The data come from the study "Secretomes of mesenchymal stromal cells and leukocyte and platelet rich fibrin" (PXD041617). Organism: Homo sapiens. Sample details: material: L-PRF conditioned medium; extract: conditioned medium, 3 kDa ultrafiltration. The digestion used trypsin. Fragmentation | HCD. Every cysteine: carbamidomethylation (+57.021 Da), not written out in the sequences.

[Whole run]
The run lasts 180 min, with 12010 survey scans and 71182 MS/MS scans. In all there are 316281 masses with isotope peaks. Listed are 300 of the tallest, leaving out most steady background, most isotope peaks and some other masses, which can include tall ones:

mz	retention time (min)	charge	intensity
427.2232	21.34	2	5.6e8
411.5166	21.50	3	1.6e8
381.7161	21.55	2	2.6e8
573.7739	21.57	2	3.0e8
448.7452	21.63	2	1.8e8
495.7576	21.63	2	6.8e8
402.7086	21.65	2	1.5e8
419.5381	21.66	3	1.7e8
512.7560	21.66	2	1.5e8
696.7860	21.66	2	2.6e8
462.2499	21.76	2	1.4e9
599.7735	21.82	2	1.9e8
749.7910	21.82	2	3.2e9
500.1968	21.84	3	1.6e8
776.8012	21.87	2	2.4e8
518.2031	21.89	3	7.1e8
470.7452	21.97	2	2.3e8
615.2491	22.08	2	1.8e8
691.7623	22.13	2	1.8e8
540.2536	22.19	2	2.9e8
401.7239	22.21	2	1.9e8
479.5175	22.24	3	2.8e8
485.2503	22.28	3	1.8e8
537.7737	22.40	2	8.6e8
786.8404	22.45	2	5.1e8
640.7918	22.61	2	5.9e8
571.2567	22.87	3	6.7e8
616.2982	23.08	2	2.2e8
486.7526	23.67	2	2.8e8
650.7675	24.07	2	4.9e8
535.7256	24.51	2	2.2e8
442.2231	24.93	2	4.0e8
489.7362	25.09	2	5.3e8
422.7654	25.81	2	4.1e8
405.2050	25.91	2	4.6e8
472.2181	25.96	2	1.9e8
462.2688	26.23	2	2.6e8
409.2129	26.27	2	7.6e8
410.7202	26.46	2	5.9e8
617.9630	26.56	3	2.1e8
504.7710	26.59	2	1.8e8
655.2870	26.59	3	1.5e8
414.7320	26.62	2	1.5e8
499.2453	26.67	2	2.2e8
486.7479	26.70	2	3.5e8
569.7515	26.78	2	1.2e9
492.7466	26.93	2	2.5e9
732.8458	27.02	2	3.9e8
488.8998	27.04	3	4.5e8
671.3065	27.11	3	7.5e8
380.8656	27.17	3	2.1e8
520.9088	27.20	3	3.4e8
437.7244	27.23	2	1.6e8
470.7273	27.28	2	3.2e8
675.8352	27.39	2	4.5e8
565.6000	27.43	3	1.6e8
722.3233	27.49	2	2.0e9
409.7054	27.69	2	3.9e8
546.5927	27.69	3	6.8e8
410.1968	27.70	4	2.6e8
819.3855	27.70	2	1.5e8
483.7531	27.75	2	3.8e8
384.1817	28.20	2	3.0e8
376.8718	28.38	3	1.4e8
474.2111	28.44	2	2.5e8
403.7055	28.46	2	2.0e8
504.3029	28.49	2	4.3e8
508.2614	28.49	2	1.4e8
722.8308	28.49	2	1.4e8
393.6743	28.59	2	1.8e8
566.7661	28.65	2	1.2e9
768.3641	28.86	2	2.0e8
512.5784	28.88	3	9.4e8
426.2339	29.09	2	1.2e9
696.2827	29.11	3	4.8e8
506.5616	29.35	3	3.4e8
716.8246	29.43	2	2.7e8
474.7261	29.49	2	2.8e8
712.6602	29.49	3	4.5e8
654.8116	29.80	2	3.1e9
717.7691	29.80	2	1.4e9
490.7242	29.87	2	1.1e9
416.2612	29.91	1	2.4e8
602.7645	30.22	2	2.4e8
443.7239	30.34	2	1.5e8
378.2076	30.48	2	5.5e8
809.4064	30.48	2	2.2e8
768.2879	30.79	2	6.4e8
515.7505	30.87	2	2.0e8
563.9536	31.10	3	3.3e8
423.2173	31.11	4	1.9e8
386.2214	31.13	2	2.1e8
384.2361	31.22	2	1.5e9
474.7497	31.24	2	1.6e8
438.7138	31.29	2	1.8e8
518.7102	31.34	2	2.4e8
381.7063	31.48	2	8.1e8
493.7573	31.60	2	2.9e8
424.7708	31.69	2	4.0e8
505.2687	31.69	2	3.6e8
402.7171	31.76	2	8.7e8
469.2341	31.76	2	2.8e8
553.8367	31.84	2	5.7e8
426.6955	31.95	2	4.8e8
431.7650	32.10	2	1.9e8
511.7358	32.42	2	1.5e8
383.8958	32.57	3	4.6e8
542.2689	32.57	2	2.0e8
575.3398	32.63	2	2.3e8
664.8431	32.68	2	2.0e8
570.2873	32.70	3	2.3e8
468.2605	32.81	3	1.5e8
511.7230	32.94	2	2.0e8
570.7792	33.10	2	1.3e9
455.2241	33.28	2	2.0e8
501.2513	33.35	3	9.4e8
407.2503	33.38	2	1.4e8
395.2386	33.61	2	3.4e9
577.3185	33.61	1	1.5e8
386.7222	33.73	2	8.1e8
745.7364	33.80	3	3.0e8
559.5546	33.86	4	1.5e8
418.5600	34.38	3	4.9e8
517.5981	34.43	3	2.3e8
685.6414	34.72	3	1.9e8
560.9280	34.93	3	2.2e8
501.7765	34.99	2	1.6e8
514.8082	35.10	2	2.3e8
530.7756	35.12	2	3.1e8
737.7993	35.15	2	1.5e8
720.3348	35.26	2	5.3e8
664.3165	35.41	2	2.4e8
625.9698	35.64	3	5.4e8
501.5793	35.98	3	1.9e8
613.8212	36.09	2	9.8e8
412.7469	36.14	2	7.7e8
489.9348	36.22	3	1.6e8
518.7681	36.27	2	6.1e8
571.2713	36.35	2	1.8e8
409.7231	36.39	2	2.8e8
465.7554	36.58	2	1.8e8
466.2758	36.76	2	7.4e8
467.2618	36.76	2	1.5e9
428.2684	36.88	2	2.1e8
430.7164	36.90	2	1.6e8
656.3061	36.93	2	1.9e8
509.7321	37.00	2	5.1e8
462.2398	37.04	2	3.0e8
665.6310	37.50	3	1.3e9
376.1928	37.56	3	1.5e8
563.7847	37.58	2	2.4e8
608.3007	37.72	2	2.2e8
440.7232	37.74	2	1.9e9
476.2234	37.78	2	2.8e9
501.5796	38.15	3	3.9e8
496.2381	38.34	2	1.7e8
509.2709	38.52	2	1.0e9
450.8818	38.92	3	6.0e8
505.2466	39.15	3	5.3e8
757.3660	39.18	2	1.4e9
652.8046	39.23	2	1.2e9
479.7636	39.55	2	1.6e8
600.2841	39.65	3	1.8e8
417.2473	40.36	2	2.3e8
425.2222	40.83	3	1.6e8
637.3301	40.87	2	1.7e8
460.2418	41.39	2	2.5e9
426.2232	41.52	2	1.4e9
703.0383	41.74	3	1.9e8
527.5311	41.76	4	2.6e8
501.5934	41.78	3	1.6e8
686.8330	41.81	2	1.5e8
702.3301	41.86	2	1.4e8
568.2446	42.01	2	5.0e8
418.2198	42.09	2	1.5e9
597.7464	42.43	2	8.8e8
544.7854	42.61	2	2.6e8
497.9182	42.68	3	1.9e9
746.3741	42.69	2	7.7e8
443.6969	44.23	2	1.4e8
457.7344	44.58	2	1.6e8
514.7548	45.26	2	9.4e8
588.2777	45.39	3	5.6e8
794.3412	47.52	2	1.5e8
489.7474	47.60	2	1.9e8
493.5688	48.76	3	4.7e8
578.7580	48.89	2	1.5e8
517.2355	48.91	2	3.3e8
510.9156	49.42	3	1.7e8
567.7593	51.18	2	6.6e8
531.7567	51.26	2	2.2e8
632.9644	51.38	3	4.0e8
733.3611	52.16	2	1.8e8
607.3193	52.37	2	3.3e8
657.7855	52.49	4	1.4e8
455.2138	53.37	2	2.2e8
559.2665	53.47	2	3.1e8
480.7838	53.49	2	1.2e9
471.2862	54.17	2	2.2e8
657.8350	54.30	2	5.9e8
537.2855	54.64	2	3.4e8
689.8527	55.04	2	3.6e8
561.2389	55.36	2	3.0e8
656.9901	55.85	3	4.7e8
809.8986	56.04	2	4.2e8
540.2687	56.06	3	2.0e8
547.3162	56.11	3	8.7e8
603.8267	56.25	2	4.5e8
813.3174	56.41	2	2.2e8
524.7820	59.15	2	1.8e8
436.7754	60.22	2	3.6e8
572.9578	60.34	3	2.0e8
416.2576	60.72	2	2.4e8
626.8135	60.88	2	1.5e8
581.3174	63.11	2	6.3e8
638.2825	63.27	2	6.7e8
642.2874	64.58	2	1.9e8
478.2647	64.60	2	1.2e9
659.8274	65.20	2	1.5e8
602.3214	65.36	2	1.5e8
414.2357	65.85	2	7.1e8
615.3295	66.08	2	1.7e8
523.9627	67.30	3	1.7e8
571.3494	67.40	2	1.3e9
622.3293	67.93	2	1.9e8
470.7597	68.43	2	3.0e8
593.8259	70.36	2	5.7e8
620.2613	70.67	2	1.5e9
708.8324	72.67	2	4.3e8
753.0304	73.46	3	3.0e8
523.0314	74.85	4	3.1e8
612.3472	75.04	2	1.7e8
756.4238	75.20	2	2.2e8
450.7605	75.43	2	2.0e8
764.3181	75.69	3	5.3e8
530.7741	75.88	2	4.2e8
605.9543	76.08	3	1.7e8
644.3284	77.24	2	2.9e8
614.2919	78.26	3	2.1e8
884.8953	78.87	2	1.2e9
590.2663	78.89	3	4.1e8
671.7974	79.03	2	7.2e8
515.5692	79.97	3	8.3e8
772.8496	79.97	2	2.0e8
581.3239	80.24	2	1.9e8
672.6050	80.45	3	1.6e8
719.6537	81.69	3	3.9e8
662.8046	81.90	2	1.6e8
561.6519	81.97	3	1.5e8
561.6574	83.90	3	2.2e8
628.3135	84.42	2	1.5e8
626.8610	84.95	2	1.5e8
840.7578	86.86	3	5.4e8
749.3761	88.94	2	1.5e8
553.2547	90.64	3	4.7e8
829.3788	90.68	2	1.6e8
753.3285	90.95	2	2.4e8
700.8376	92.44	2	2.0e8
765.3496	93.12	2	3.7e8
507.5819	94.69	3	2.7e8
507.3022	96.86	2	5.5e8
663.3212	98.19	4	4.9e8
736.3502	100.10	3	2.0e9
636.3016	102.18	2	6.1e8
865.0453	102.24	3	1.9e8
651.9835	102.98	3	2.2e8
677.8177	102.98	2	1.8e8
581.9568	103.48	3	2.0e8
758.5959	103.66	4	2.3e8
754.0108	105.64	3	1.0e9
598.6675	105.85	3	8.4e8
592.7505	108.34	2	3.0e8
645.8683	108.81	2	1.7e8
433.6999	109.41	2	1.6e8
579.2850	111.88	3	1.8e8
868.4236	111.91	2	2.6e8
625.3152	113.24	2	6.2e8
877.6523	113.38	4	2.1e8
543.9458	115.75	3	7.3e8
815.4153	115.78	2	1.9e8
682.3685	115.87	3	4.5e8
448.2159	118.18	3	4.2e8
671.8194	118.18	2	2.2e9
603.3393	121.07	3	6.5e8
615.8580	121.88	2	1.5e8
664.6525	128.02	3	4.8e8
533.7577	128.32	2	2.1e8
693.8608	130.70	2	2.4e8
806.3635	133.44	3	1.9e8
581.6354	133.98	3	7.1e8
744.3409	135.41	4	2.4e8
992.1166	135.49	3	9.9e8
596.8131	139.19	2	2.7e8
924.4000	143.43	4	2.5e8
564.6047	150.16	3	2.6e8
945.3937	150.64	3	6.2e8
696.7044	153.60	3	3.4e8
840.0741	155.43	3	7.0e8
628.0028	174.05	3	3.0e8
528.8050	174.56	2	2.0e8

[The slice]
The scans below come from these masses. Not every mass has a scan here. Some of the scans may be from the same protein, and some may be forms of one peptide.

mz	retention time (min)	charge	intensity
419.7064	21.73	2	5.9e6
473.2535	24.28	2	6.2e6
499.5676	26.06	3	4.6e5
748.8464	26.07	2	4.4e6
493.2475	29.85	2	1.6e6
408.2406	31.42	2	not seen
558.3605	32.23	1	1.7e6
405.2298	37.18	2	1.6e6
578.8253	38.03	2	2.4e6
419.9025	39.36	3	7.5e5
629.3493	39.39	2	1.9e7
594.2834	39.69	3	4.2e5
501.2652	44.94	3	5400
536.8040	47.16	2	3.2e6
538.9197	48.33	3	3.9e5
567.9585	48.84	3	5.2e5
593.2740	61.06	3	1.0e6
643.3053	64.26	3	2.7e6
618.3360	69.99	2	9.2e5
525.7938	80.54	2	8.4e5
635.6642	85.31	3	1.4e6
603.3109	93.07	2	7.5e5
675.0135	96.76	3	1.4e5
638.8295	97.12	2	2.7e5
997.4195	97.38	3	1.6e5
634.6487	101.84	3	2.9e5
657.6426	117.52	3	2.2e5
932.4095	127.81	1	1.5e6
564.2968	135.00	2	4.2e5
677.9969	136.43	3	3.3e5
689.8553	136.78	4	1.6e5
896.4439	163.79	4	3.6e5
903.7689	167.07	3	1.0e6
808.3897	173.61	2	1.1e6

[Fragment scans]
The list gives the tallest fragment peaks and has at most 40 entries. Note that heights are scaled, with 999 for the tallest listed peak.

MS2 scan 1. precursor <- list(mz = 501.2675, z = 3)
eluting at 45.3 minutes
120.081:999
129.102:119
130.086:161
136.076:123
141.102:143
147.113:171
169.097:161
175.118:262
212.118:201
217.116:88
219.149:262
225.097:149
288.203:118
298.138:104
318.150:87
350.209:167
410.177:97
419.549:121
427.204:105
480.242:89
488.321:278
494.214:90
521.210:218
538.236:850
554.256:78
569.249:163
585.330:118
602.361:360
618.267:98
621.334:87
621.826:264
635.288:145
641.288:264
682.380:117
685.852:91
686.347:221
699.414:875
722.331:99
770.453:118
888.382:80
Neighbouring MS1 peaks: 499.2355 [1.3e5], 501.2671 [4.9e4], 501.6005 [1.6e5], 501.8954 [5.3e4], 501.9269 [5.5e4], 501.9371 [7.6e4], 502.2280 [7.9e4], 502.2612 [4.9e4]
Annotation: 175.12 is y1 +R; 288.20 is y2 +I; 488.32 is y4 +SL; 602.36 is y5 +N; 699.41 is y6 +P; 350.21 is y6^2+; 770.45 is y7 +A; 410.18 is b3 +(+43.01)-QTH; 538.24 is b4 +Q; 635.29 is b5 +P; 318.15 is b5^2+; 585.33 is y5-NH3; 682.38 is y6-NH3; 521.21 is b4-NH3; 618.27 is b5-NH3; 141.10 is internal PA-CO; 169.10 is internal PA
Suggested sequence: (+43.01)-QTHQPPAPNSLIR (85%)

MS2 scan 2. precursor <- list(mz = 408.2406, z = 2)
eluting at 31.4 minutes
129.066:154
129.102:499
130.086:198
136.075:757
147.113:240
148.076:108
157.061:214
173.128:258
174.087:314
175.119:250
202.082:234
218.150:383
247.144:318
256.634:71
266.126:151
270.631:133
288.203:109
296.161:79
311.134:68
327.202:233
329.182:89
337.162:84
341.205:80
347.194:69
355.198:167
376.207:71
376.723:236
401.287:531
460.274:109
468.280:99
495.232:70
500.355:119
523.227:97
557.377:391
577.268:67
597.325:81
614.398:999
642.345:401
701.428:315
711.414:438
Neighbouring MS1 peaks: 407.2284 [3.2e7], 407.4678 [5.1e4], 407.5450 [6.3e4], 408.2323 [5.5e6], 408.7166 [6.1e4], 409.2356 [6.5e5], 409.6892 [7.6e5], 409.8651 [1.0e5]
Annotation: 175.12 is y1 +R; 288.20 is y2 +L; 401.29 is y3 +L; 500.36 is y4 +V; 557.38 is y5 +G; 614.40 is y6 +G; 701.43 is y7 +S; 202.08 is b2 +NS; 174.09 is a2; 327.20 is internal GGVL
Suggested sequence: NSGGVLLR (99%)

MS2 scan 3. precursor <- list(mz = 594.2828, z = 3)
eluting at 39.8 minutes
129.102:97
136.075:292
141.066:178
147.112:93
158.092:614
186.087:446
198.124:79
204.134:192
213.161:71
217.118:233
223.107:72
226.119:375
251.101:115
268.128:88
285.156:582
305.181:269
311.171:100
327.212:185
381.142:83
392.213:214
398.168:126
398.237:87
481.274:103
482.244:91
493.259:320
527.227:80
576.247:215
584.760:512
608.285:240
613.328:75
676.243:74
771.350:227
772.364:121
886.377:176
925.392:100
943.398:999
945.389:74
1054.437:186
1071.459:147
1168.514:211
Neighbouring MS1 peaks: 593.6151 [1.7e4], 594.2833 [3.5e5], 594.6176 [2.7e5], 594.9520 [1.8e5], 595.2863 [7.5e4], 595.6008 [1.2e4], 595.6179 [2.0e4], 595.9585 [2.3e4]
Annotation: 147.11 is y1 +K; 204.13 is y2 +G; 305.18 is y3 +T; 392.21 is y4 +S; 493.26 is y5 +T; 608.29 is y6 +D; 771.35 is y7 +Y; 886.38 is y8 +D; 943.40 is y9 +G; 1071.46 is y10 +Q; 1168.51 is y11 +P; 584.76 is y11^2+; 186.09 is b2 +NA; 285.16 is b3 +V; 398.24 is b4 +L; 613.33 is b6 +TN; 129.10 is y1-H2O; 925.39 is y9-H2O; 1054.44 is y10-NH3; 527.23 is y10-H2O^2+; 576.25 is y11-NH3^2+; 268.13 is b3-NH3; 481.27 is b5-H2O; 158.09 is a2; 198.12 is internal PQ-CO; 213.16 is internal VL; 226.12 is internal PQ; 398.17 is internal PQGD; 136.08 is Imm-Y
Suggested sequence: NAVLTNPQGDYDTSTGK (99%)

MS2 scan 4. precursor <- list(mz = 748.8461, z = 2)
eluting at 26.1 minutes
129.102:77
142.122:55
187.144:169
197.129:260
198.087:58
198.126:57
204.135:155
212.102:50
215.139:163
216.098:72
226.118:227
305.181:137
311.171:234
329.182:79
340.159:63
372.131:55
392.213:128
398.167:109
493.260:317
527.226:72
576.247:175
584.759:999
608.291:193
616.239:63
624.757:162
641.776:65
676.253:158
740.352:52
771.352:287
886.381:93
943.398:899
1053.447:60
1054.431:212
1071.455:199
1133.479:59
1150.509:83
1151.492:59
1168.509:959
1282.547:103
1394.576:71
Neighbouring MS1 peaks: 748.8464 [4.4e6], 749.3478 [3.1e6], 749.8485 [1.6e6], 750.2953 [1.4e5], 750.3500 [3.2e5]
Against scan 3, this peptide measures about 284.15 Da lighter. The peaks in common include scan 3's y5, y6, y7, y8, y9, y10, y11 and y11^2+. Shifted by that mass: that scan's b6 to 329.18 (b3 here).
Annotation: 204.14 is y2 +GK; 305.18 is y3 +T; 392.21 is y4 +S; 493.26 is y5 +T; 608.29 is y6 +D; 771.35 is y7 +Y; 886.38 is y8 +D; 943.40 is y9 +G; 1071.46 is y10 +Q; 1168.51 is y11 +P; 584.76 is y11^2+; 1282.55 is y12 +N; 641.78 is y12^2+; 215.14 is b2 +LT; 329.18 is b3 +N; 129.10 is y1-H2O; 1053.45 is y10-H2O; 1054.43 is y10-NH3; 527.23 is y10-H2O^2+; 1150.51 is y11-H2O; 1151.49 is y11-NH3; 576.25 is y11-NH3^2+; 197.13 is b2-H2O; 311.17 is b3-H2O; 187.14 is a2; 198.09 is internal TN-H2O; 212.10 is internal NP; 216.10 is internal TN; 226.12 is internal PQ; 340.16 is internal NPQ; 398.17 is internal PQGD; 676.25 is internal PQGDYD
Suggested sequence: LTNPQGDYDTSTGK (99%)

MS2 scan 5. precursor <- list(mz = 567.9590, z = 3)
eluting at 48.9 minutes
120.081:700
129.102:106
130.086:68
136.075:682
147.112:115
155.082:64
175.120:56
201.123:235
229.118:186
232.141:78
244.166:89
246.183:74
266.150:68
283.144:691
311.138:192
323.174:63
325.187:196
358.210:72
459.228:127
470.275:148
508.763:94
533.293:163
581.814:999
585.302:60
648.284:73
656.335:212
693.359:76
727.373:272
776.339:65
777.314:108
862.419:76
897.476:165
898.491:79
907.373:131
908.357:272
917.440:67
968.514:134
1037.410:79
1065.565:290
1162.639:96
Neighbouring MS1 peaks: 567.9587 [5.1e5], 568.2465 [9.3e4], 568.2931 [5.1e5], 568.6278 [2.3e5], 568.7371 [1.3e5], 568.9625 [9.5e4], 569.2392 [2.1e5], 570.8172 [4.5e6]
Annotation: 147.11 is y1 +K; 246.18 is y2 +V; 470.28 is y4 +SH; 585.30 is y5 +D; 656.34 is y6 +A; 727.37 is y7 +A; 897.48 is y9 +GL; 968.51 is y10 +A; 1065.57 is y11 +P; 533.29 is y11^2+; 1162.64 is y12 +P; 581.81 is y12^2+; 311.14 is b2 +FY; 862.42 is b9; 129.10 is y1-H2O; 130.09 is y1-NH3; 283.14 is a2; 266.15 is internal PPA; 120.08 is Imm-F; 136.08 is Imm-Y
Suggested sequence: FYAGTPPAGLAADSHVK (99%)

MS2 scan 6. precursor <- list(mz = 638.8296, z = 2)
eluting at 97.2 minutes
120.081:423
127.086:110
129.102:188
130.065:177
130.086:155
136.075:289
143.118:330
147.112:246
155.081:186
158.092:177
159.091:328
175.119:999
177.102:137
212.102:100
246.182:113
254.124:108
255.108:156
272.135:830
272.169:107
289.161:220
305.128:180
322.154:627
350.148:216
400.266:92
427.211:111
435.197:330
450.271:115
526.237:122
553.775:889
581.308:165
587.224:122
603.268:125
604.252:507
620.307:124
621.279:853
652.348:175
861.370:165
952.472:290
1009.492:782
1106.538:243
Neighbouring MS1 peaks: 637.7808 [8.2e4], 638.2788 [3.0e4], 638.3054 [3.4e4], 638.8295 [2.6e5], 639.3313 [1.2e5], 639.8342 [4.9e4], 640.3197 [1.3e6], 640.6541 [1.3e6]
Annotation: 147.11 is y1 +K; 246.18 is y2 +V; 450.27 is y4 +GF; 581.31 is y5 +M; 652.35 is y6 +A; 952.47 is y9 +GGW; 1009.49 is y10 +G; 1106.54 is y11 +P; 553.78 is y11^2+; 129.10 is y1-H2O; 130.09 is y1-NH3; 143.12 is a2; 212.10 is internal PGG; 526.24 is internal PGGGWA; 120.08 is Imm-F; 159.09 is Imm-W
Suggested sequence: AVPGGGWAMGFVK (99%)

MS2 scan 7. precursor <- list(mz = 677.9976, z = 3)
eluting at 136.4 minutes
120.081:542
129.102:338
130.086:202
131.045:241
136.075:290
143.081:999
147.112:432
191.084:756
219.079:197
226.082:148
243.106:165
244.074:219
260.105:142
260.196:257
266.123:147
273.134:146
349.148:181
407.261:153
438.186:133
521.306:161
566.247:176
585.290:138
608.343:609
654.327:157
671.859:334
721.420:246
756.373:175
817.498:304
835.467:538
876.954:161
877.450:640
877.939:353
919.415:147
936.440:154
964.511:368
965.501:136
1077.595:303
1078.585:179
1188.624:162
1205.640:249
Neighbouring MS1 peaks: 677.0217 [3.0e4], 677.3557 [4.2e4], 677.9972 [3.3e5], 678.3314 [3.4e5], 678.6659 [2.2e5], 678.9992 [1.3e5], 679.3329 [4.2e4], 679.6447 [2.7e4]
Annotation: 147.11 is y1 +K; 260.20 is y2 +I; 407.26 is y3 +F; 521.31 is y4 +N; 608.34 is y5 +S; 721.42 is y6 +L; 835.47 is y7 +N; 964.51 is y8 +E; 1077.60 is y9 +L; 1205.64 is y10 +Q; 671.86 is y11^2+ +H; 131.05 is b1 +(+43.01)-S; 129.10 is y1-H2O; 130.09 is y1-NH3; 1188.62 is y10-NH3; 756.37 is y12-NH3^2+; 876.95 is y14-H2O^2+; 877.45 is y14-NH3^2+; 244.07 is b2-H2O; 243.11 is internal QN; 260.11 is internal MQ; 266.12 is internal HQ; 349.15 is internal SNF; 438.19 is internal NWH; 566.25 is internal QNWH; 120.08 is Imm-F
Suggested sequence: (+43.01)-SMQNWHQLENLSNFIK (75%)

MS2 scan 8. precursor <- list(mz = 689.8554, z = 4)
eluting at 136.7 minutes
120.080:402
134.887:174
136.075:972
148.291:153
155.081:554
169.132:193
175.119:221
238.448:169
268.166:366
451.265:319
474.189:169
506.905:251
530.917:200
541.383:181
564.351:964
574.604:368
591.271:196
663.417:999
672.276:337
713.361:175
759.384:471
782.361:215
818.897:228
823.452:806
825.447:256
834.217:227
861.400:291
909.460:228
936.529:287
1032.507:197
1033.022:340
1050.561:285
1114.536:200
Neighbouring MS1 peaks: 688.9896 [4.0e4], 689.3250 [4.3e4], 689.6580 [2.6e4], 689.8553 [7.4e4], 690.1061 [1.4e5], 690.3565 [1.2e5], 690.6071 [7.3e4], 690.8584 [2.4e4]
Annotation: 175.12 is y1 +R; 451.27 is y3 +LY; 564.35 is y4 +L; 663.42 is y5 +V; 823.45 is y6 +C; 936.53 is y7 +L; 1050.56 is y8 +N; 759.38 is y13^2+; 909.46 is y15^2+ +YH; 169.13 is a2; 155.08 is internal PG; 268.17 is internal PGL; 120.08 is Imm-F; 136.08 is Imm-Y
Suggested sequence: VPGLYYFVYHASHTANLCVLLYR (90%)

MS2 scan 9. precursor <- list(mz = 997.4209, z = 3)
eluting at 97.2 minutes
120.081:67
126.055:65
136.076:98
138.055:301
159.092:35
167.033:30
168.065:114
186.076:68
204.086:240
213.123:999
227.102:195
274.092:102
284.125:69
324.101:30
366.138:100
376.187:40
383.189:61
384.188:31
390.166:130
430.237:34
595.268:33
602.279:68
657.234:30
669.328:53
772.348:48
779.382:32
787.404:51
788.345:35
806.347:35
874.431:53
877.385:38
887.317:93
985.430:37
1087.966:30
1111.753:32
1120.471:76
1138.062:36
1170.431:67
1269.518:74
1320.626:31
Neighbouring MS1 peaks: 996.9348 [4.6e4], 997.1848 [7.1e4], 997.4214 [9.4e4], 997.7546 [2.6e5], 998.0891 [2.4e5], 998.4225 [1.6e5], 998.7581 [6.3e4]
Annotation: 213.12 is y2 +PP; 376.19 is y3 +Y; 602.28 is y5 +PE; 324.10 is b2 +YC; 806.35 is b7; 877.39 is b8 +A; 1120.47 is b11 +DGA; 788.35 is b7-H2O; 284.13 is internal PGE; 383.19 is internal PGEV; 384.19 is internal PQGT; 390.17 is internal PEY; 595.27 is internal PDPGEV; 136.08 is Imm-Y
Suggested sequence: YCPQGTVADGAPSGTGDCPDPGEVPEYPP (90%)

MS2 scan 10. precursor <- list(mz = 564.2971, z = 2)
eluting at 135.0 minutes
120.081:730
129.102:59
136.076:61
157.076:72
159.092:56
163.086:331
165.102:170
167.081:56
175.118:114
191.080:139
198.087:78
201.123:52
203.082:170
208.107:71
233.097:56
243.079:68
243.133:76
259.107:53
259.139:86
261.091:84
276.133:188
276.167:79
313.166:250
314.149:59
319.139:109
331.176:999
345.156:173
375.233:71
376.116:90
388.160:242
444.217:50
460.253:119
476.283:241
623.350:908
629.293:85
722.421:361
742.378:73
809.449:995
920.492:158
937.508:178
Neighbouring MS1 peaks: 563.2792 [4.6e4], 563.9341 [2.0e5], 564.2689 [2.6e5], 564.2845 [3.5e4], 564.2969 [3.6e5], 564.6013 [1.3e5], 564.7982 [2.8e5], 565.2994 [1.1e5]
Annotation: 175.12 is y1 +R; 276.17 is y2 +T; 375.23 is y3 +V; 476.28 is y4 +T; 623.35 is y5 +F; 722.42 is y6 +V; 809.45 is y7 +S; 937.51 is y8 +Q; 191.08 is b1 +(+43.01)-F; 319.14 is b2 +Q; 259.14 is y2-NH3; 920.49 is y8-NH3; 460.25 is y8-H2O^2+; 388.16 is b3-H2O; 163.09 is a1; 201.12 is internal TV; 120.08 is Imm-F
Suggested sequence: (+43.01)-FQSVFTVTR (90%)

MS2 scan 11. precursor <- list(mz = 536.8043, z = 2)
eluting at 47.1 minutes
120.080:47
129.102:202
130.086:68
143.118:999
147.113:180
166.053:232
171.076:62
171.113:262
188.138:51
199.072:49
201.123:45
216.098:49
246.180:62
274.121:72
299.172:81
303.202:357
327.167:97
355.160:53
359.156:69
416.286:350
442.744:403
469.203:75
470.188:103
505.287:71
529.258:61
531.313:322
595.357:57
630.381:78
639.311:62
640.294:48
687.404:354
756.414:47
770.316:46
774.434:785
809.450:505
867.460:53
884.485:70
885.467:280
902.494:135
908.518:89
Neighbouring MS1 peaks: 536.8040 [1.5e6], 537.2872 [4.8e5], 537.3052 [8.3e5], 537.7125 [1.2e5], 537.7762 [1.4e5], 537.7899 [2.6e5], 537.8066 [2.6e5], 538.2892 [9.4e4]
Annotation: 147.11 is y1 +K; 246.18 is y2 +V; 303.20 is y3 +G; 416.29 is y4 +I; 531.31 is y5 +D; 630.38 is y6 +V; 687.40 is y7 +G; 774.43 is y8 +S; 902.49 is y9 +Q; 171.11 is b2 +GL; 299.17 is b3 +Q; 129.10 is y1-H2O; 130.09 is y1-NH3; 884.49 is y9-H2O; 885.47 is y9-NH3; 442.74 is y9-H2O^2+; 639.31 is b7-H2O; 640.29 is b7-NH3; 143.12 is a2; 216.10 is internal QS; 359.16 is internal SGVD
Suggested sequence: GLQSGVDIGVK (99%)

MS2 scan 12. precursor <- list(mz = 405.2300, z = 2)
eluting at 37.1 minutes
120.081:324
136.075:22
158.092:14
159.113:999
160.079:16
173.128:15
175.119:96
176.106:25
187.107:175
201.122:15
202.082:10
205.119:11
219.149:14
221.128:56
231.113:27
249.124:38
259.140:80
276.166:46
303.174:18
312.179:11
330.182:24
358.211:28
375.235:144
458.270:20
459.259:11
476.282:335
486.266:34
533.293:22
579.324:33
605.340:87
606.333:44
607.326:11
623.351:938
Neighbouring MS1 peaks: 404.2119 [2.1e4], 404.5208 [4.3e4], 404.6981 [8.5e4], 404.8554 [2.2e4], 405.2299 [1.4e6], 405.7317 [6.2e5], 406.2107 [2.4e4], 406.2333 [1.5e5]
Compared with scan 10, this peptide measures about 318.13 Da lighter. Shared peaks include scan 10's y1, y2, y3, y4 and y5.
Annotation: 175.12 is y1 +R; 276.17 is y2 +T; 375.24 is y3 +V; 476.28 is y4 +T; 623.35 is y5 +F; 312.18 is y5^2+; 187.11 is b2 +SV; 158.09 is y1-NH3; 259.14 is y2-NH3; 358.21 is y3-NH3; 458.27 is y4-H2O; 459.26 is y4-NH3; 605.34 is y5-H2O; 303.17 is y5-H2O^2+; 159.11 is a2; 173.13 is internal TV-CO; 201.12 is internal TV; 221.13 is internal FT-CO; 231.11 is internal FT-H2O; 249.12 is internal FT; 120.08 is Imm-F
Suggested sequence: SVFTVTR (99%)

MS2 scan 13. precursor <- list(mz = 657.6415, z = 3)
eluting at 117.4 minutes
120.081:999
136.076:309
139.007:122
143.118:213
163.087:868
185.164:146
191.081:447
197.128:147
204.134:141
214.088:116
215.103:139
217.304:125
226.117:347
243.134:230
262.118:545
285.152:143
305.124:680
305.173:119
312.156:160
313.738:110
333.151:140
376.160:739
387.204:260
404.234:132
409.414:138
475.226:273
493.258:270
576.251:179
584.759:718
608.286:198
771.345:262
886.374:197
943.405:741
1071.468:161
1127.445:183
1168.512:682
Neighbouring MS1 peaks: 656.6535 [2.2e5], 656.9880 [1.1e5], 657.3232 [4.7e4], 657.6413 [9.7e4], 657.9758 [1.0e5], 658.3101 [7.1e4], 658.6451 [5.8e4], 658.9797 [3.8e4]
Against scan 3, this peptide measures about 190.08 Da heavier. Recurring here: scan 3's y5, y6, y7, y8, y9, y10, y11 and y11^2+. Shifted by that mass: scan 3's b2 to 376.16 (b3 here), b3 to 475.23 (b4 here).
Annotation: 204.13 is y2 +GK; 493.26 is y5 +TST; 608.29 is y6 +D; 771.35 is y7 +Y; 886.37 is y8 +D; 943.41 is y9 +G; 1071.47 is y10 +Q; 1168.51 is y11 +P; 584.76 is y11^2+; 191.08 is b1 +(+43.01)-F; 305.12 is b2 +N; 376.16 is b3 +A; 475.23 is b4 +V; 576.25 is y11-NH3^2+; 163.09 is a1; 226.12 is internal PQ; 285.15 is internal NAV; 120.08 is Imm-F; 136.08 is Imm-Y
Suggested sequence: (+43.01)-FNAVLTNPQGDYDTSTGK (85%)

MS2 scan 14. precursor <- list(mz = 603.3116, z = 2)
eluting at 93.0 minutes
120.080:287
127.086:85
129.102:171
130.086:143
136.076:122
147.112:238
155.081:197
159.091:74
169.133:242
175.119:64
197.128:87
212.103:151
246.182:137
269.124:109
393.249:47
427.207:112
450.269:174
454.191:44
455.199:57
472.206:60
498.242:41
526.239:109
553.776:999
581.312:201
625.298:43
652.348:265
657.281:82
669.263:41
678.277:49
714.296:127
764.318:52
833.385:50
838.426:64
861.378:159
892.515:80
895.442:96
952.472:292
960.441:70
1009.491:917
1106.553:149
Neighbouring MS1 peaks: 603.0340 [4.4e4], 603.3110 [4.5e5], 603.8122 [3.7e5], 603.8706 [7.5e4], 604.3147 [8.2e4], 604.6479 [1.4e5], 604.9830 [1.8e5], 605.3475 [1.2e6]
Against scan 6, this peptide measures about 71.04 Da lighter. Recurring here: scan 6's y2, y4, y5, y6, y9, y10, y11 and y11^2+.
Annotation: 147.11 is y1 +K; 246.18 is y2 +V; 393.25 is y3 +F; 450.27 is y4 +G; 581.31 is y5 +M; 652.35 is y6 +A; 838.43 is y7 +W; 895.44 is y8 +G; 952.47 is y9 +G; 1009.49 is y10 +G; 1106.55 is y11 +P; 553.78 is y11^2+; 197.13 is b2 +VP; 960.44 is b10; 129.10 is y1-H2O; 130.09 is y1-NH3; 169.13 is a2; 127.09 is internal PG-CO; 155.08 is internal PG; 212.10 is internal PGG; 269.12 is internal PGGG; 526.24 is internal PGGGWA; 120.08 is Imm-F; 159.09 is Imm-W
Suggested sequence: VPGGGWAMGFVK (99%)

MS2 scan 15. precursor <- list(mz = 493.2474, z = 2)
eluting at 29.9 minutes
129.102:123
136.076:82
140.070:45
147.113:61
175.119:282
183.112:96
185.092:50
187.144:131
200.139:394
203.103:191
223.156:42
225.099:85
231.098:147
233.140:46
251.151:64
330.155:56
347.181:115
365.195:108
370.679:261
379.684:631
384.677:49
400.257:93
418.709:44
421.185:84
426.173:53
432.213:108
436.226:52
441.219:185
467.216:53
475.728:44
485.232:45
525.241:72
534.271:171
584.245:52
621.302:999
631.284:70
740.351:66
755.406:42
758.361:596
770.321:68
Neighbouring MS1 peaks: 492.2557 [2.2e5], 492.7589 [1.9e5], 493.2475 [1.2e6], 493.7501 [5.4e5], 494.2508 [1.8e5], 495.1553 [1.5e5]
Annotation: 175.12 is y1 +R; 421.19 is y3 +MD; 534.27 is y4 +L; 621.30 is y5 +S; 758.36 is y6 +H; 379.68 is y6^2+; 436.23 is y7^2+ +L; 365.20 is b3 +NLH; 740.35 is y6-H2O; 370.68 is y6-H2O^2+; 347.18 is b3-H2O; 200.14 is a2; 223.16 is internal LH-CO; 225.10 is internal HS; 251.15 is internal LH
Suggested sequence: NLHSLMDR (99%)

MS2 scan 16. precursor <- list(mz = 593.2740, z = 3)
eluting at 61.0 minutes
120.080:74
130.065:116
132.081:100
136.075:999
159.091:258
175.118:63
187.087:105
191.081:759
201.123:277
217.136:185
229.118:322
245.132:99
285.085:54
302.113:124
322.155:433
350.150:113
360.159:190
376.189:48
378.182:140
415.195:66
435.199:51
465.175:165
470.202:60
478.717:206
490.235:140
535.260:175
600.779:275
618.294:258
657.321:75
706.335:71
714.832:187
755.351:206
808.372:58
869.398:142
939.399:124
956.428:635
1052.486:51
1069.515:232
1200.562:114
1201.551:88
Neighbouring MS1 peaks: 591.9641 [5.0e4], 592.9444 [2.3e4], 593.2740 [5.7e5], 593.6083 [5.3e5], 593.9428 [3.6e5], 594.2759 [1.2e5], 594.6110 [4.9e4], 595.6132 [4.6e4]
Annotation: 175.12 is y1 +R; 376.19 is y3 +SN; 490.24 is y4 +N; 618.29 is y5 +Q; 755.35 is y6 +H; 378.18 is y6^2+; 869.40 is y7 +N; 435.20 is y7^2+; 956.43 is y8 +S; 478.72 is y8^2+; 1069.52 is y9 +I; 535.26 is y9^2+; 1200.56 is y10 +M; 600.78 is y10^2+; 657.32 is y11^2+ +I; 714.83 is y12^2+ +D; 350.15 is b2 +YW; 465.18 is b3 +D; 939.40 is y8-NH3; 470.20 is y8-NH3^2+; 1052.49 is y9-NH3; 322.16 is a2; 201.12 is internal IS; 217.14 is internal IM-CO; 229.12 is internal DI; 245.13 is internal IM; 302.11 is internal WD; 360.16 is internal DIM; 415.20 is internal WDI; 136.08 is Imm-Y; 159.09 is Imm-W
Suggested sequence: YWDIMISNHQNSNR (99%)

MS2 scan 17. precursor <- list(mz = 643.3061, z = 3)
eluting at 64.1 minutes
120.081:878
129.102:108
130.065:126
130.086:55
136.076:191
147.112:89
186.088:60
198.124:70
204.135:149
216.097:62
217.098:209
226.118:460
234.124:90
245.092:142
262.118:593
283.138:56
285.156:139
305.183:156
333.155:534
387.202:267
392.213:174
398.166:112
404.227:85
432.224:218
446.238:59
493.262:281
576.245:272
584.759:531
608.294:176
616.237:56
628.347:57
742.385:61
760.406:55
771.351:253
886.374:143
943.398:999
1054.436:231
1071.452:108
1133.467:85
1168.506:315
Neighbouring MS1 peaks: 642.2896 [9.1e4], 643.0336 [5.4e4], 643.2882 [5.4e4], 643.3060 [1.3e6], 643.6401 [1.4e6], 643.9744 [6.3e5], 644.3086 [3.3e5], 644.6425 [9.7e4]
Compared with scan 13, this peptide measures about 43.01 Da lighter. The peaks in common include that scan's y5, y6, y7, y8, y9, y10, y11 and y11^2+. Moved by the same mass: that scan's b2 to 262.12, b3 to 333.16, b4 to 432.22.
Annotation: 147.11 is y1 +K; 204.14 is y2 +G; 305.18 is y3 +T; 392.21 is y4 +S; 493.26 is y5 +T; 608.29 is y6 +D; 771.35 is y7 +Y; 886.37 is y8 +D; 943.40 is y9 +G; 1071.45 is y10 +Q; 1168.51 is y11 +P; 584.76 is y11^2+; 262.12 is b2 +FN; 333.16 is b3 +A; 432.22 is b4 +V; 760.41 is b7 +LTN; 129.10 is y1-H2O; 130.09 is y1-NH3; 1054.44 is y10-NH3; 576.25 is y11-NH3^2+; 245.09 is b2-NH3; 628.35 is b6-H2O; 742.39 is b7-H2O; 234.12 is a2; 404.23 is a4; 186.09 is internal NA; 198.12 is internal PQ-CO; 216.10 is internal TN; 226.12 is internal PQ; 283.14 is internal PQG; 285.16 is internal NAV; 398.17 is internal PQGD; 120.08 is Imm-F; 136.08 is Imm-Y
Suggested sequence: FNAVLTNPQGDYDTSTGK (99%)

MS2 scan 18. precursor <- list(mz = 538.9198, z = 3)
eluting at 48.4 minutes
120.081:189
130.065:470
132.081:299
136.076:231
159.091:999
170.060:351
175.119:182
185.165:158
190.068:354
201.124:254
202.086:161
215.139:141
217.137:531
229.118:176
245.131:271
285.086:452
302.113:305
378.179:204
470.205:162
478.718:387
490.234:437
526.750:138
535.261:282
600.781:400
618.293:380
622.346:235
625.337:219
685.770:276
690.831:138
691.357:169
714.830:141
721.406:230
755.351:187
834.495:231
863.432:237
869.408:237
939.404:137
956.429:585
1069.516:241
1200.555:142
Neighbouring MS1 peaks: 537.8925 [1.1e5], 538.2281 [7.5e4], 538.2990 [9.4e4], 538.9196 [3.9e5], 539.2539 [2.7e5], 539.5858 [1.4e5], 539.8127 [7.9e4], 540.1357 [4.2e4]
Against scan 16, the neutral mass is about 163.06 Da lighter. The peaks in common include scan 16's y7, y8, y8^2+, y9, y9^2+, y10, y10^2+ and y12^2+. Shifted by that mass: scan 16's b3 to 302.11 (b2 here).
Annotation: 175.12 is y1 +R; 490.23 is y4 +NSN; 618.29 is y5 +Q; 755.35 is y6 +H; 378.18 is y6^2+; 869.41 is y7 +N; 956.43 is y8 +S; 478.72 is y8^2+; 1069.52 is y9 +I; 535.26 is y9^2+; 1200.56 is y10 +M; 600.78 is y10^2+; 714.83 is y12^2+ +DI; 302.11 is b2 +WD; 939.40 is y8-NH3; 470.21 is y8-NH3^2+; 526.75 is y9-NH3^2+; 201.12 is internal IS; 217.14 is internal IM-CO; 229.12 is internal DI; 245.13 is internal IM; 159.09 is Imm-W
Suggested sequence: WDIMISNHQNSNR (99%)

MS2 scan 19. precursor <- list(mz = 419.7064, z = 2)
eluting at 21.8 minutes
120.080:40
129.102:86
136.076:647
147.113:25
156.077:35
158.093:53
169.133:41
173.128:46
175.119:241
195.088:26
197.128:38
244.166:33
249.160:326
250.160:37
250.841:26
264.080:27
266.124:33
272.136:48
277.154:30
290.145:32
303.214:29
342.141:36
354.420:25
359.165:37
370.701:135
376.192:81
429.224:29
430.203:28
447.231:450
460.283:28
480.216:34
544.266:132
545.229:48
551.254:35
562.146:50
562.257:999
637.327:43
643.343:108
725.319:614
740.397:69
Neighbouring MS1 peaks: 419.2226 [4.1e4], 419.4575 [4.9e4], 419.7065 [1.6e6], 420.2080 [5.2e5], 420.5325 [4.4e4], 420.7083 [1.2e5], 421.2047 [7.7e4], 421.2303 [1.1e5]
Annotation: 175.12 is y1 +R; 376.19 is y3 +SN; 447.23 is y4 +A; 562.26 is y5 +D; 725.32 is y6 +Y; 277.15 is b2 +IY; 158.09 is y1-NH3; 272.14 is y2-NH3; 359.17 is y3-NH3; 429.22 is y4-H2O; 430.20 is y4-NH3; 545.23 is y5-NH3; 249.16 is a2; 136.08 is Imm-Y
Suggested sequence: IYDASNR (99%)

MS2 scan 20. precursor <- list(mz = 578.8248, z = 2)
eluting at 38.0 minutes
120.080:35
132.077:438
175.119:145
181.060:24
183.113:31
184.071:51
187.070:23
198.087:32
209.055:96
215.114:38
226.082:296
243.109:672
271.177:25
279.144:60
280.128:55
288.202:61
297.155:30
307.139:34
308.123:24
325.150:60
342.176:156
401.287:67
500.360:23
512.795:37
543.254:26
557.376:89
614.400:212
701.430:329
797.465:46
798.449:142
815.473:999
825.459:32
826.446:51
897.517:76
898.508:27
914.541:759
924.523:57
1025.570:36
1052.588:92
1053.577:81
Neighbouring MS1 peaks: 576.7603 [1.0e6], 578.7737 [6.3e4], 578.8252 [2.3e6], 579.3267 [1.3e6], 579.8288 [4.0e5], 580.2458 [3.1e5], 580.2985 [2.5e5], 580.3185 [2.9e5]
Against scan 2, this peptide measures about 341.17 Da heavier. Shared peaks include that scan's y1, y2, y3, y4, y5, y6 and y7. Moved by the same mass: scan 2's b2 to 543.25 (b5 here).
Annotation: 175.12 is y1 +R; 288.20 is y2 +L; 401.29 is y3 +L; 500.36 is y4 +V; 557.38 is y5 +G; 614.40 is y6 +G; 701.43 is y7 +S; 815.47 is y8 +N; 914.54 is y9 +V; 243.11 is b2 +NQ; 342.18 is b3 +V; 543.25 is b5 +NS; 271.18 is y2-NH3; 797.47 is y8-H2O; 798.45 is y8-NH3; 897.52 is y9-NH3; 1025.57 is y10-NH3; 512.80 is y10-H2O^2+; 226.08 is b2-NH3; 325.15 is b3-NH3; 215.11 is a2
Suggested sequence: NQVNSGGVLLR (99%)

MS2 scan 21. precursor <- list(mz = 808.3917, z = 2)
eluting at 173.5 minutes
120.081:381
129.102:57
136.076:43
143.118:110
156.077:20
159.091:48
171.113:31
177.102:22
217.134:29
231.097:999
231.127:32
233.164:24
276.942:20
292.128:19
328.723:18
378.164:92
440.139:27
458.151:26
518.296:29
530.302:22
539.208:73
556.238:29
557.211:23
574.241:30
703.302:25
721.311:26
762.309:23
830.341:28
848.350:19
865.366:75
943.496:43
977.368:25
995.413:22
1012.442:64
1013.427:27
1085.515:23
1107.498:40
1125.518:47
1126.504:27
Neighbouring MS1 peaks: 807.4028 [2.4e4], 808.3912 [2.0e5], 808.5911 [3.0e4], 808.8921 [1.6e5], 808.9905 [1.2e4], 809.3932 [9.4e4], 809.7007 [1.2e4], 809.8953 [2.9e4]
Annotation: 231.10 is y2 +PD; 378.16 is y3 +F; 574.24 is b6; 721.31 is b7 +F; 865.37 is b9 +SG; 1012.44 is b10 +F; 1125.52 is b11 +L; 458.15 is b5-NH3; 556.24 is b6-H2O; 557.21 is b6-NH3; 703.30 is b7-H2O; 848.35 is b9-NH3; 995.41 is b10-NH3; 1107.50 is b11-H2O; 292.13 is internal FSG; 120.08 is Imm-F
Suggested sequence: QGSDSVFSGFLLFPD (90%)

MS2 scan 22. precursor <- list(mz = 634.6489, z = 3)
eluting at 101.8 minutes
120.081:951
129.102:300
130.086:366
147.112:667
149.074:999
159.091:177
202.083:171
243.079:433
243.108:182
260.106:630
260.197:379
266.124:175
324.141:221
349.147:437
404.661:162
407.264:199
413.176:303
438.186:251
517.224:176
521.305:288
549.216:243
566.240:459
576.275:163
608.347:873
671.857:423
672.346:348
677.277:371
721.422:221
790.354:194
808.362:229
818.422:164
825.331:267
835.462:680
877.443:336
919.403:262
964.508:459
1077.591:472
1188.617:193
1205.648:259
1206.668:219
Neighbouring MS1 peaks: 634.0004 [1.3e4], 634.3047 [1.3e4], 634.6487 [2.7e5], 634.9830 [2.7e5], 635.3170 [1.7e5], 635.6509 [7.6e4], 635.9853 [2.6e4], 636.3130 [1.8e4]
Annotation: 147.11 is y1 +K; 260.20 is y2 +I; 407.26 is y3 +F; 521.31 is y4 +N; 721.42 is y6 +LS; 835.46 is y7 +N; 964.51 is y8 +E; 1077.59 is y9 +L; 1205.65 is y10 +Q; 671.86 is y11^2+ +H; 260.11 is b2 +MQ; 349.15 is b5^2+ +NWH; 413.18 is b6^2+ +Q; 129.10 is y1-H2O; 130.09 is y1-NH3; 1188.62 is y10-NH3; 243.08 is b2-NH3; 404.66 is b6-NH3^2+; 202.08 is internal SN; 243.11 is internal QN; 266.12 is internal HQ; 438.19 is internal NWH; 120.08 is Imm-F; 159.09 is Imm-W
Suggested sequence: MQNWHQLENLSNFIK (99%)

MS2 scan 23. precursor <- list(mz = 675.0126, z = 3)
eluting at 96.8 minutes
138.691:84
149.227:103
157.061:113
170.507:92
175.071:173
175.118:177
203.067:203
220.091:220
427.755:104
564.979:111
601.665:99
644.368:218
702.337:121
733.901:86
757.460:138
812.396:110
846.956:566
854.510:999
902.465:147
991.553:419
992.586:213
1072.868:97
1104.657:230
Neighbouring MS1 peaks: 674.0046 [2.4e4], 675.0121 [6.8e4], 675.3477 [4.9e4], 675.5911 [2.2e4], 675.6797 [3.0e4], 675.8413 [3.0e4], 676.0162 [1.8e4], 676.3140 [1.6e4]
Annotation: 175.12 is y1 +R; 644.37 is y5; 757.46 is y6 +I; 854.51 is y7 +P; 427.76 is y7^2+; 991.55 is y8 +H; 1104.66 is y9 +L; 733.90 is y12^2+ +NTF; 846.96 is y14^2+ +PE; 203.07 is b2 +SD; 902.47 is y15-NH3^2+; 175.07 is a2
Suggested sequence: SDQPENTFLHPIIQIDR (99%)

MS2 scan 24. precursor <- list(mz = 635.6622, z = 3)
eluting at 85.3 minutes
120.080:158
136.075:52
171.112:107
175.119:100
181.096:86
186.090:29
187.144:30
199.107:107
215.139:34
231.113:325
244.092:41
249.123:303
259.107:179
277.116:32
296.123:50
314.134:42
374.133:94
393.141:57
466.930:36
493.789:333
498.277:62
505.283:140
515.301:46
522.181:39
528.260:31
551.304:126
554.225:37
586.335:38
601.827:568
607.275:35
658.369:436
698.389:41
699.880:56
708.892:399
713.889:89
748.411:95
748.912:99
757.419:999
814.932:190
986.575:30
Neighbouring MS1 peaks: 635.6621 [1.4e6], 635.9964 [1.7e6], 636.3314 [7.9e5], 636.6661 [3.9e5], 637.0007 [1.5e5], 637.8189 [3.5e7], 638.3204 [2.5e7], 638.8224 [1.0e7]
Annotation: 175.12 is y1 +R; 515.30 is y4 +PSR; 986.58 is y9; 493.79 is y9^2+; 551.30 is y10^2+ +D; 601.83 is y11^2+ +T; 658.37 is y12^2+ +I; 708.89 is y13^2+ +T; 757.42 is y14^2+ +P; 505.28 is y14^3+; 814.93 is y15^2+ +D; 277.12 is b2 +EF; 498.28 is y4-NH3; 698.39 is y6-NH3; 748.41 is y14-H2O^2+; 748.91 is y14-NH3^2+; 259.11 is b2-H2O; 374.13 is b3-H2O; 249.12 is a2; 171.11 is internal PT-CO; 181.10 is internal PT-H2O; 187.14 is internal TI-CO; 199.11 is internal PT; 215.14 is internal TI; 296.12 is internal DPT-H2O; 314.13 is internal DPT; 120.08 is Imm-F
Suggested sequence: EFDPTITDASLSLPSRR (99%)

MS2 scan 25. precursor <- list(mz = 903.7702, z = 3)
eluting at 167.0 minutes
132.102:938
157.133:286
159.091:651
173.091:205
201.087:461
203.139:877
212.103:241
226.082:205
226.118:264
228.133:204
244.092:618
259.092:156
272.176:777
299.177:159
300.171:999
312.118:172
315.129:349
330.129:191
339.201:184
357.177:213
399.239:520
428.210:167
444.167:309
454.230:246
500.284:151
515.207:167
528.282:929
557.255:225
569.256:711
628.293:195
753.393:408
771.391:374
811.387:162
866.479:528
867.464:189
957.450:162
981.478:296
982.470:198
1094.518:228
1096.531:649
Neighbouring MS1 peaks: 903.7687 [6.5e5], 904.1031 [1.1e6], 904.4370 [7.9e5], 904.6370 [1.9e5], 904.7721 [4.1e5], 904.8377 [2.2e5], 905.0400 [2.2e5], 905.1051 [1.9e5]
Annotation: 132.10 is y1 +I; 203.14 is y2 +A; 300.17 is b2 +WL; 399.24 is b3 +V; 528.28 is b4 +E; 753.39 is b6 +PQ; 866.48 is b7 +I; 1096.53 is b9 +DD; 628.29 is y6-H2O; 272.18 is a2; 500.28 is a4; 173.09 is internal EA-CO; 201.09 is internal EA; 212.10 is internal PN; 226.08 is internal NE-H2O; 226.12 is internal PQ; 228.13 is internal NL; 244.09 is internal NE; 259.09 is internal EE; 312.12 is internal EEA-H2O; 315.13 is internal NEA; 330.13 is internal EEA; 339.20 is internal PQI; 357.18 is internal QID; 454.23 is internal VEPQ; 569.26 is internal PQIDD; 159.09 is Imm-W
Suggested sequence: WLVEPQIDDPNSNLEEAINEAEAI (90%)

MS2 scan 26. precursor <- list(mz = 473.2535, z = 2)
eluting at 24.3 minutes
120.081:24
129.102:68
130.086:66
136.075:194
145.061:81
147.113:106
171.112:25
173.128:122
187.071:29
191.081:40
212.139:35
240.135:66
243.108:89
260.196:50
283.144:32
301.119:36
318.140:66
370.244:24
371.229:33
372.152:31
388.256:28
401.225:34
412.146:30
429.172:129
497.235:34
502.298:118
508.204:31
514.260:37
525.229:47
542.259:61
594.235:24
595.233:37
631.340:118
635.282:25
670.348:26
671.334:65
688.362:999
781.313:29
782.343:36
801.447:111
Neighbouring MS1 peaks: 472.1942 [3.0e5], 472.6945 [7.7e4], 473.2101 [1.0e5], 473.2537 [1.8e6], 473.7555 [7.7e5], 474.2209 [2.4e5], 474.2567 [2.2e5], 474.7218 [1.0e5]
Annotation: 147.11 is y1 +K; 260.20 is y2 +I; 388.26 is y3 +Q; 502.30 is y4 +N; 631.34 is y5 +E; 688.36 is y6 +G; 801.45 is y7 +I; 401.23 is y7^2+; 145.06 is b2 +GS; 129.10 is y1-H2O; 130.09 is y1-NH3; 370.24 is y3-H2O; 371.23 is y3-NH3; 670.35 is y6-H2O; 671.33 is y6-NH3; 240.14 is b3-H2O; 171.11 is internal IG; 187.07 is internal GE; 243.11 is internal NQ; 372.15 is internal ENQ; 429.17 is internal GENQ
Suggested sequence: GSIGENQIK (99%)

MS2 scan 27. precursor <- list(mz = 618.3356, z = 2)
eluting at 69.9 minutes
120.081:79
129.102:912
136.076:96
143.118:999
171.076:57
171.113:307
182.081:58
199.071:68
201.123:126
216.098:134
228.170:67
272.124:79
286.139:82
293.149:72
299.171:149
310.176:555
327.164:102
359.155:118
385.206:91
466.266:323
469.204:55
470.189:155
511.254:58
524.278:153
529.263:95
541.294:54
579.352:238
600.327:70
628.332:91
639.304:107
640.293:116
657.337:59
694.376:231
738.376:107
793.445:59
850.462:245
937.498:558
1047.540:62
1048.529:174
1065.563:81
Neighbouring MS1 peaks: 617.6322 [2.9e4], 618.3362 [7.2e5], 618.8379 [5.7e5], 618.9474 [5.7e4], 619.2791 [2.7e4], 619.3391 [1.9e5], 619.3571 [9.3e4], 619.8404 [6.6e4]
Against scan 11, this peptide measures about 163.06 Da heavier. Shared peaks include scan 11's b2 and b3. Moved by the same mass: that scan's y1 to 310.18 (y2 here), y3 to 466.27 (y4 here), y4 to 579.35 (y5 here), y5 to 694.38 (y6 here), y6 to 793.45 (y7 here).
Annotation: 182.08 is y1 +Y; 310.18 is y2 +K; 466.27 is y4 +GV; 579.35 is y5 +I; 694.38 is y6 +D; 793.45 is y7 +V; 850.46 is y8 +G; 937.50 is y9 +S; 1065.56 is y10 +Q; 171.11 is b2 +GL; 299.17 is b3 +Q; 293.15 is y2-NH3; 1047.54 is y10-H2O; 1048.53 is y10-NH3; 524.28 is b6-H2O; 639.30 is b7-H2O; 640.29 is b7-NH3; 143.12 is a2; 216.10 is internal QS; 228.17 is internal VK; 272.12 is internal GVD; 286.14 is internal DIG; 359.16 is internal SGVD; 385.21 is internal GVDI; 136.08 is Imm-Y
Suggested sequence: GLQSGVDIGVKY (99%)

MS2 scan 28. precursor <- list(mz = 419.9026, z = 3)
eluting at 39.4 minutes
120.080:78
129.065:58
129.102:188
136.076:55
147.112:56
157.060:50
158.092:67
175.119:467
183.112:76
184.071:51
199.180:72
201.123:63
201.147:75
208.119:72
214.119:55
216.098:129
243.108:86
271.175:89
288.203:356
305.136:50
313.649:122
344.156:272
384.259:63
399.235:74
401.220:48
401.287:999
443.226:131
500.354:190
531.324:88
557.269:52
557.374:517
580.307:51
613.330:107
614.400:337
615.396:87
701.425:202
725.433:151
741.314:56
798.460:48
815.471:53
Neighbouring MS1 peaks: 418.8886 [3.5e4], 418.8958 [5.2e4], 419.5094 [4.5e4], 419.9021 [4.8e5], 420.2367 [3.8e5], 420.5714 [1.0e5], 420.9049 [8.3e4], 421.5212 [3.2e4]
Compared with scan 20, the neutral mass is about 101.05 Da heavier. Recurring here: scan 20's y1, y2, y3, y4, y5, y6, y7 and y8. Moved by the same mass: scan 20's b2 to 344.16 (b3 here), b3 to 443.23 (b4 here).
Annotation: 175.12 is y1 +R; 288.20 is y2 +L; 401.29 is y3 +L; 201.15 is y3^2+; 500.35 is y4 +V; 557.37 is y5 +G; 614.40 is y6 +G; 701.43 is y7 +S; 815.47 is y8 +N; 216.10 is b2 +TN; 344.16 is b3 +Q; 443.23 is b4 +V; 557.27 is b5 +N; 158.09 is y1-NH3; 271.18 is y2-NH3; 384.26 is y3-NH3; 399.24 is y8-H2O^2+; 741.31 is b8-NH3; 214.12 is internal VN; 243.11 is internal NQ
Suggested sequence: TNQVNSGGVLLR (99%)

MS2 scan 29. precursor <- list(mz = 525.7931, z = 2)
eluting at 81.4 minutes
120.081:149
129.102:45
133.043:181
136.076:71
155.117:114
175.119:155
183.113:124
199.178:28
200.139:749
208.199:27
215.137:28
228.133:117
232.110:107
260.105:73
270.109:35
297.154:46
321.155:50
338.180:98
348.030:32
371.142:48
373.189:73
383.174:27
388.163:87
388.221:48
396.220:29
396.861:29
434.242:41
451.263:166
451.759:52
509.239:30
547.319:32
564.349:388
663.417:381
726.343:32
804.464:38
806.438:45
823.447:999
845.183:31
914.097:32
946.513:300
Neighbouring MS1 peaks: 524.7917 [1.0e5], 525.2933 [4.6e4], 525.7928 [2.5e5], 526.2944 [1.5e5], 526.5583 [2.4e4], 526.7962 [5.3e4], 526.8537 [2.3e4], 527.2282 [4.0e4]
Against scan 8, the neutral mass is about 1705.82 Da lighter. Recurring here: that scan's y1, y3, y4, y5 and y6.
Annotation: 175.12 is y1 +R; 338.18 is y2 +Y; 451.26 is y3 +L; 564.35 is y4 +L; 663.42 is y5 +V; 823.45 is y6 +C; 228.13 is b2 +NL; 388.16 is b3 +C; 321.16 is y2-NH3; 434.24 is y3-NH3; 547.32 is y4-NH3; 200.14 is a2; 232.11 is internal CV-CO; 260.11 is internal CV; 373.19 is internal LCV; 133.04 is Imm-C(cam); 136.08 is Imm-Y
Suggested sequence: NLCVLLYR (99%)

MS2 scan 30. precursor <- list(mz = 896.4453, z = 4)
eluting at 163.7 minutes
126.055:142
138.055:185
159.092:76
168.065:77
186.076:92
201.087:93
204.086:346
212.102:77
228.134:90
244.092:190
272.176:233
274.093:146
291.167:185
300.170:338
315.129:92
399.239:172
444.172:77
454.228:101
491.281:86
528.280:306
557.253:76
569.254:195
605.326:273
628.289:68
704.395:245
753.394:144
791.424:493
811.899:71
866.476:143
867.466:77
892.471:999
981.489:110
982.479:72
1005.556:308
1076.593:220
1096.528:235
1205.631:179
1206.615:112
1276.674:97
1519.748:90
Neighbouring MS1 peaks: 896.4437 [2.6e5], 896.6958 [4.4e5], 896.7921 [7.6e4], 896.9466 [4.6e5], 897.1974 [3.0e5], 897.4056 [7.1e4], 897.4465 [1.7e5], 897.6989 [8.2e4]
Against scan 25, the neutral mass is about 873.46 Da heavier. Shared peaks include scan 25's b2, b3, b4, b6, b7 and b9. Moved by the same mass: that scan's y1 to 1005.56 (y10 here), y2 to 1076.59 (y11 here).
Annotation: 291.17 is y3 +GSK; 491.28 is y5 +SL; 605.33 is y6 +N; 704.40 is y7 +V; 791.42 is y8 +S; 892.47 is y9 +T; 1005.56 is y10 +I; 1076.59 is y11 +A; 1205.63 is y12 +E; 1276.67 is y13 +A; 1519.75 is y15 +NE; 300.17 is b2 +WL; 399.24 is b3 +V; 528.28 is b4 +E; 753.39 is b6 +PQ; 866.48 is b7 +I; 1096.53 is b9 +DD; 272.18 is a2; 201.09 is internal EA; 212.10 is internal PN; 228.13 is internal NL; 244.09 is internal NE; 315.13 is internal NEA; 444.17 is internal NEAE; 454.23 is internal VEPQ; 569.25 is internal PQIDD; 159.09 is Imm-W
Suggested sequence: WLVEPQIDDPNSNLEEAINEAEAITSVNSLGSK (99%)

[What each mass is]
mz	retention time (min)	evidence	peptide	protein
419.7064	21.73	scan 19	IYDASNR	IGKV3-11 (or a close relative)
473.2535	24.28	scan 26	GSIGENQIK	a variant or close relative of CALD1
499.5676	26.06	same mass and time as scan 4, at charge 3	LTNPQGDYDTSTGK	C1QC
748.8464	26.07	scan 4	LTNPQGDYDTSTGK	C1QC
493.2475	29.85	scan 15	NLHSLMDR	ENDOD1
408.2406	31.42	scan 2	NSGGVLLR	C1QC
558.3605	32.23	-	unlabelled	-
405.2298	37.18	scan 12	SVFTVTR	C1QC
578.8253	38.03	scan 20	NQVNSGGVLLR	C1QC
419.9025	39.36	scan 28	TNQVNSGGVLLR	C1QC
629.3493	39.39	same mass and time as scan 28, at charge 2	TNQVNSGGVLLR	C1QC
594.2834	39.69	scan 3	NAVLTNPQGDYDTSTGK	C1QC
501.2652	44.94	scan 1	(+43.01)-QTHQPPAPNSLIR	C1QC
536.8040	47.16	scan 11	GLQSGVDIGVK	CNN2
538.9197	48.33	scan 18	WDIMISNHQNSNR	SAA4
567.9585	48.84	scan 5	FYAGTPPAGLAADSHVK	ENDOD1
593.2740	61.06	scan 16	YWDIMISNHQNSNR	SAA4
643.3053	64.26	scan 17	FNAVLTNPQGDYDTSTGK	C1QC
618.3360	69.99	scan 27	GLQSGVDIGVKY	CNN2
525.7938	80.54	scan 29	NLCVLLYR	C1QC
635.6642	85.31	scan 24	EFDPTITDASLSLPSRR	CALD1
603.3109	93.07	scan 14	VPGGGWAMGFVK	ENDOD1
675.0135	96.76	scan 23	SDQPENTFLHPIIQIDR	SERPINA7
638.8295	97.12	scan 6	AVPGGGWAMGFVK	ENDOD1
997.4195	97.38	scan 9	YCPQGTVADGAPSGTGDCPDPGEVPEYPP	CNN2
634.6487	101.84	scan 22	MQNWHQLENLSNFIK	CNN2
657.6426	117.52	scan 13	(+43.01)-FNAVLTNPQGDYDTSTGK	C1QC
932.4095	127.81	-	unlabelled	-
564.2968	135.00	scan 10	(+43.01)-FQSVFTVTR	C1QC
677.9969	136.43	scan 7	(+43.01)-SMQNWHQLENLSNFIK (uncertain)	CNN2, if the peptide is right
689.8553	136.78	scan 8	VPGLYYFVYHASHTANLCVLLYR	C1QC
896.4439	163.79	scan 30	WLVEPQIDDPNSNLEEAINEAEAITSVNSLGSK	ENDOD1
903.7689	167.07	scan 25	WLVEPQIDDPNSNLEEAINEAEAI	ENDOD1
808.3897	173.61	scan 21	QGSDSVFSGFLLFPD	C1QC

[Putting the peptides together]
- Scans 1, 2, 3, 4, 8, 10, 12, 13, 17, 20, 21, 28 and 29: 12 peptides of Complement C1q subcomponent subunit C (C1QC, P02747). These scans cover residues 118-157, 162-184, 199-210 and 231-245 of its 245 residues.
- Scans 5, 6, 14, 15, 25 and 30: 6 peptides of Endonuclease domain-containing 1 protein (ENDOD1, O94919). These scans cover residues 38-54, 95-127, 177-184 and 226-238 of its 500 residues.
- Scans 9, 11, 22 and 27: 4 peptides of Calponin-2 (CNN2, Q99439). These scans cover residues 79-93, 135-146 and 273-301 of its 309 residues. Scan 7 may belong here too.
- Scans 16 and 18: 2 peptides of Serum amyloid A-4 protein (SAA4, P35542). These scans cover residues 39-52 of its 130 residues.
- Scans 24 and 26: 2 peptides of Caldesmon (CALD1, Q05682) or of its close relatives.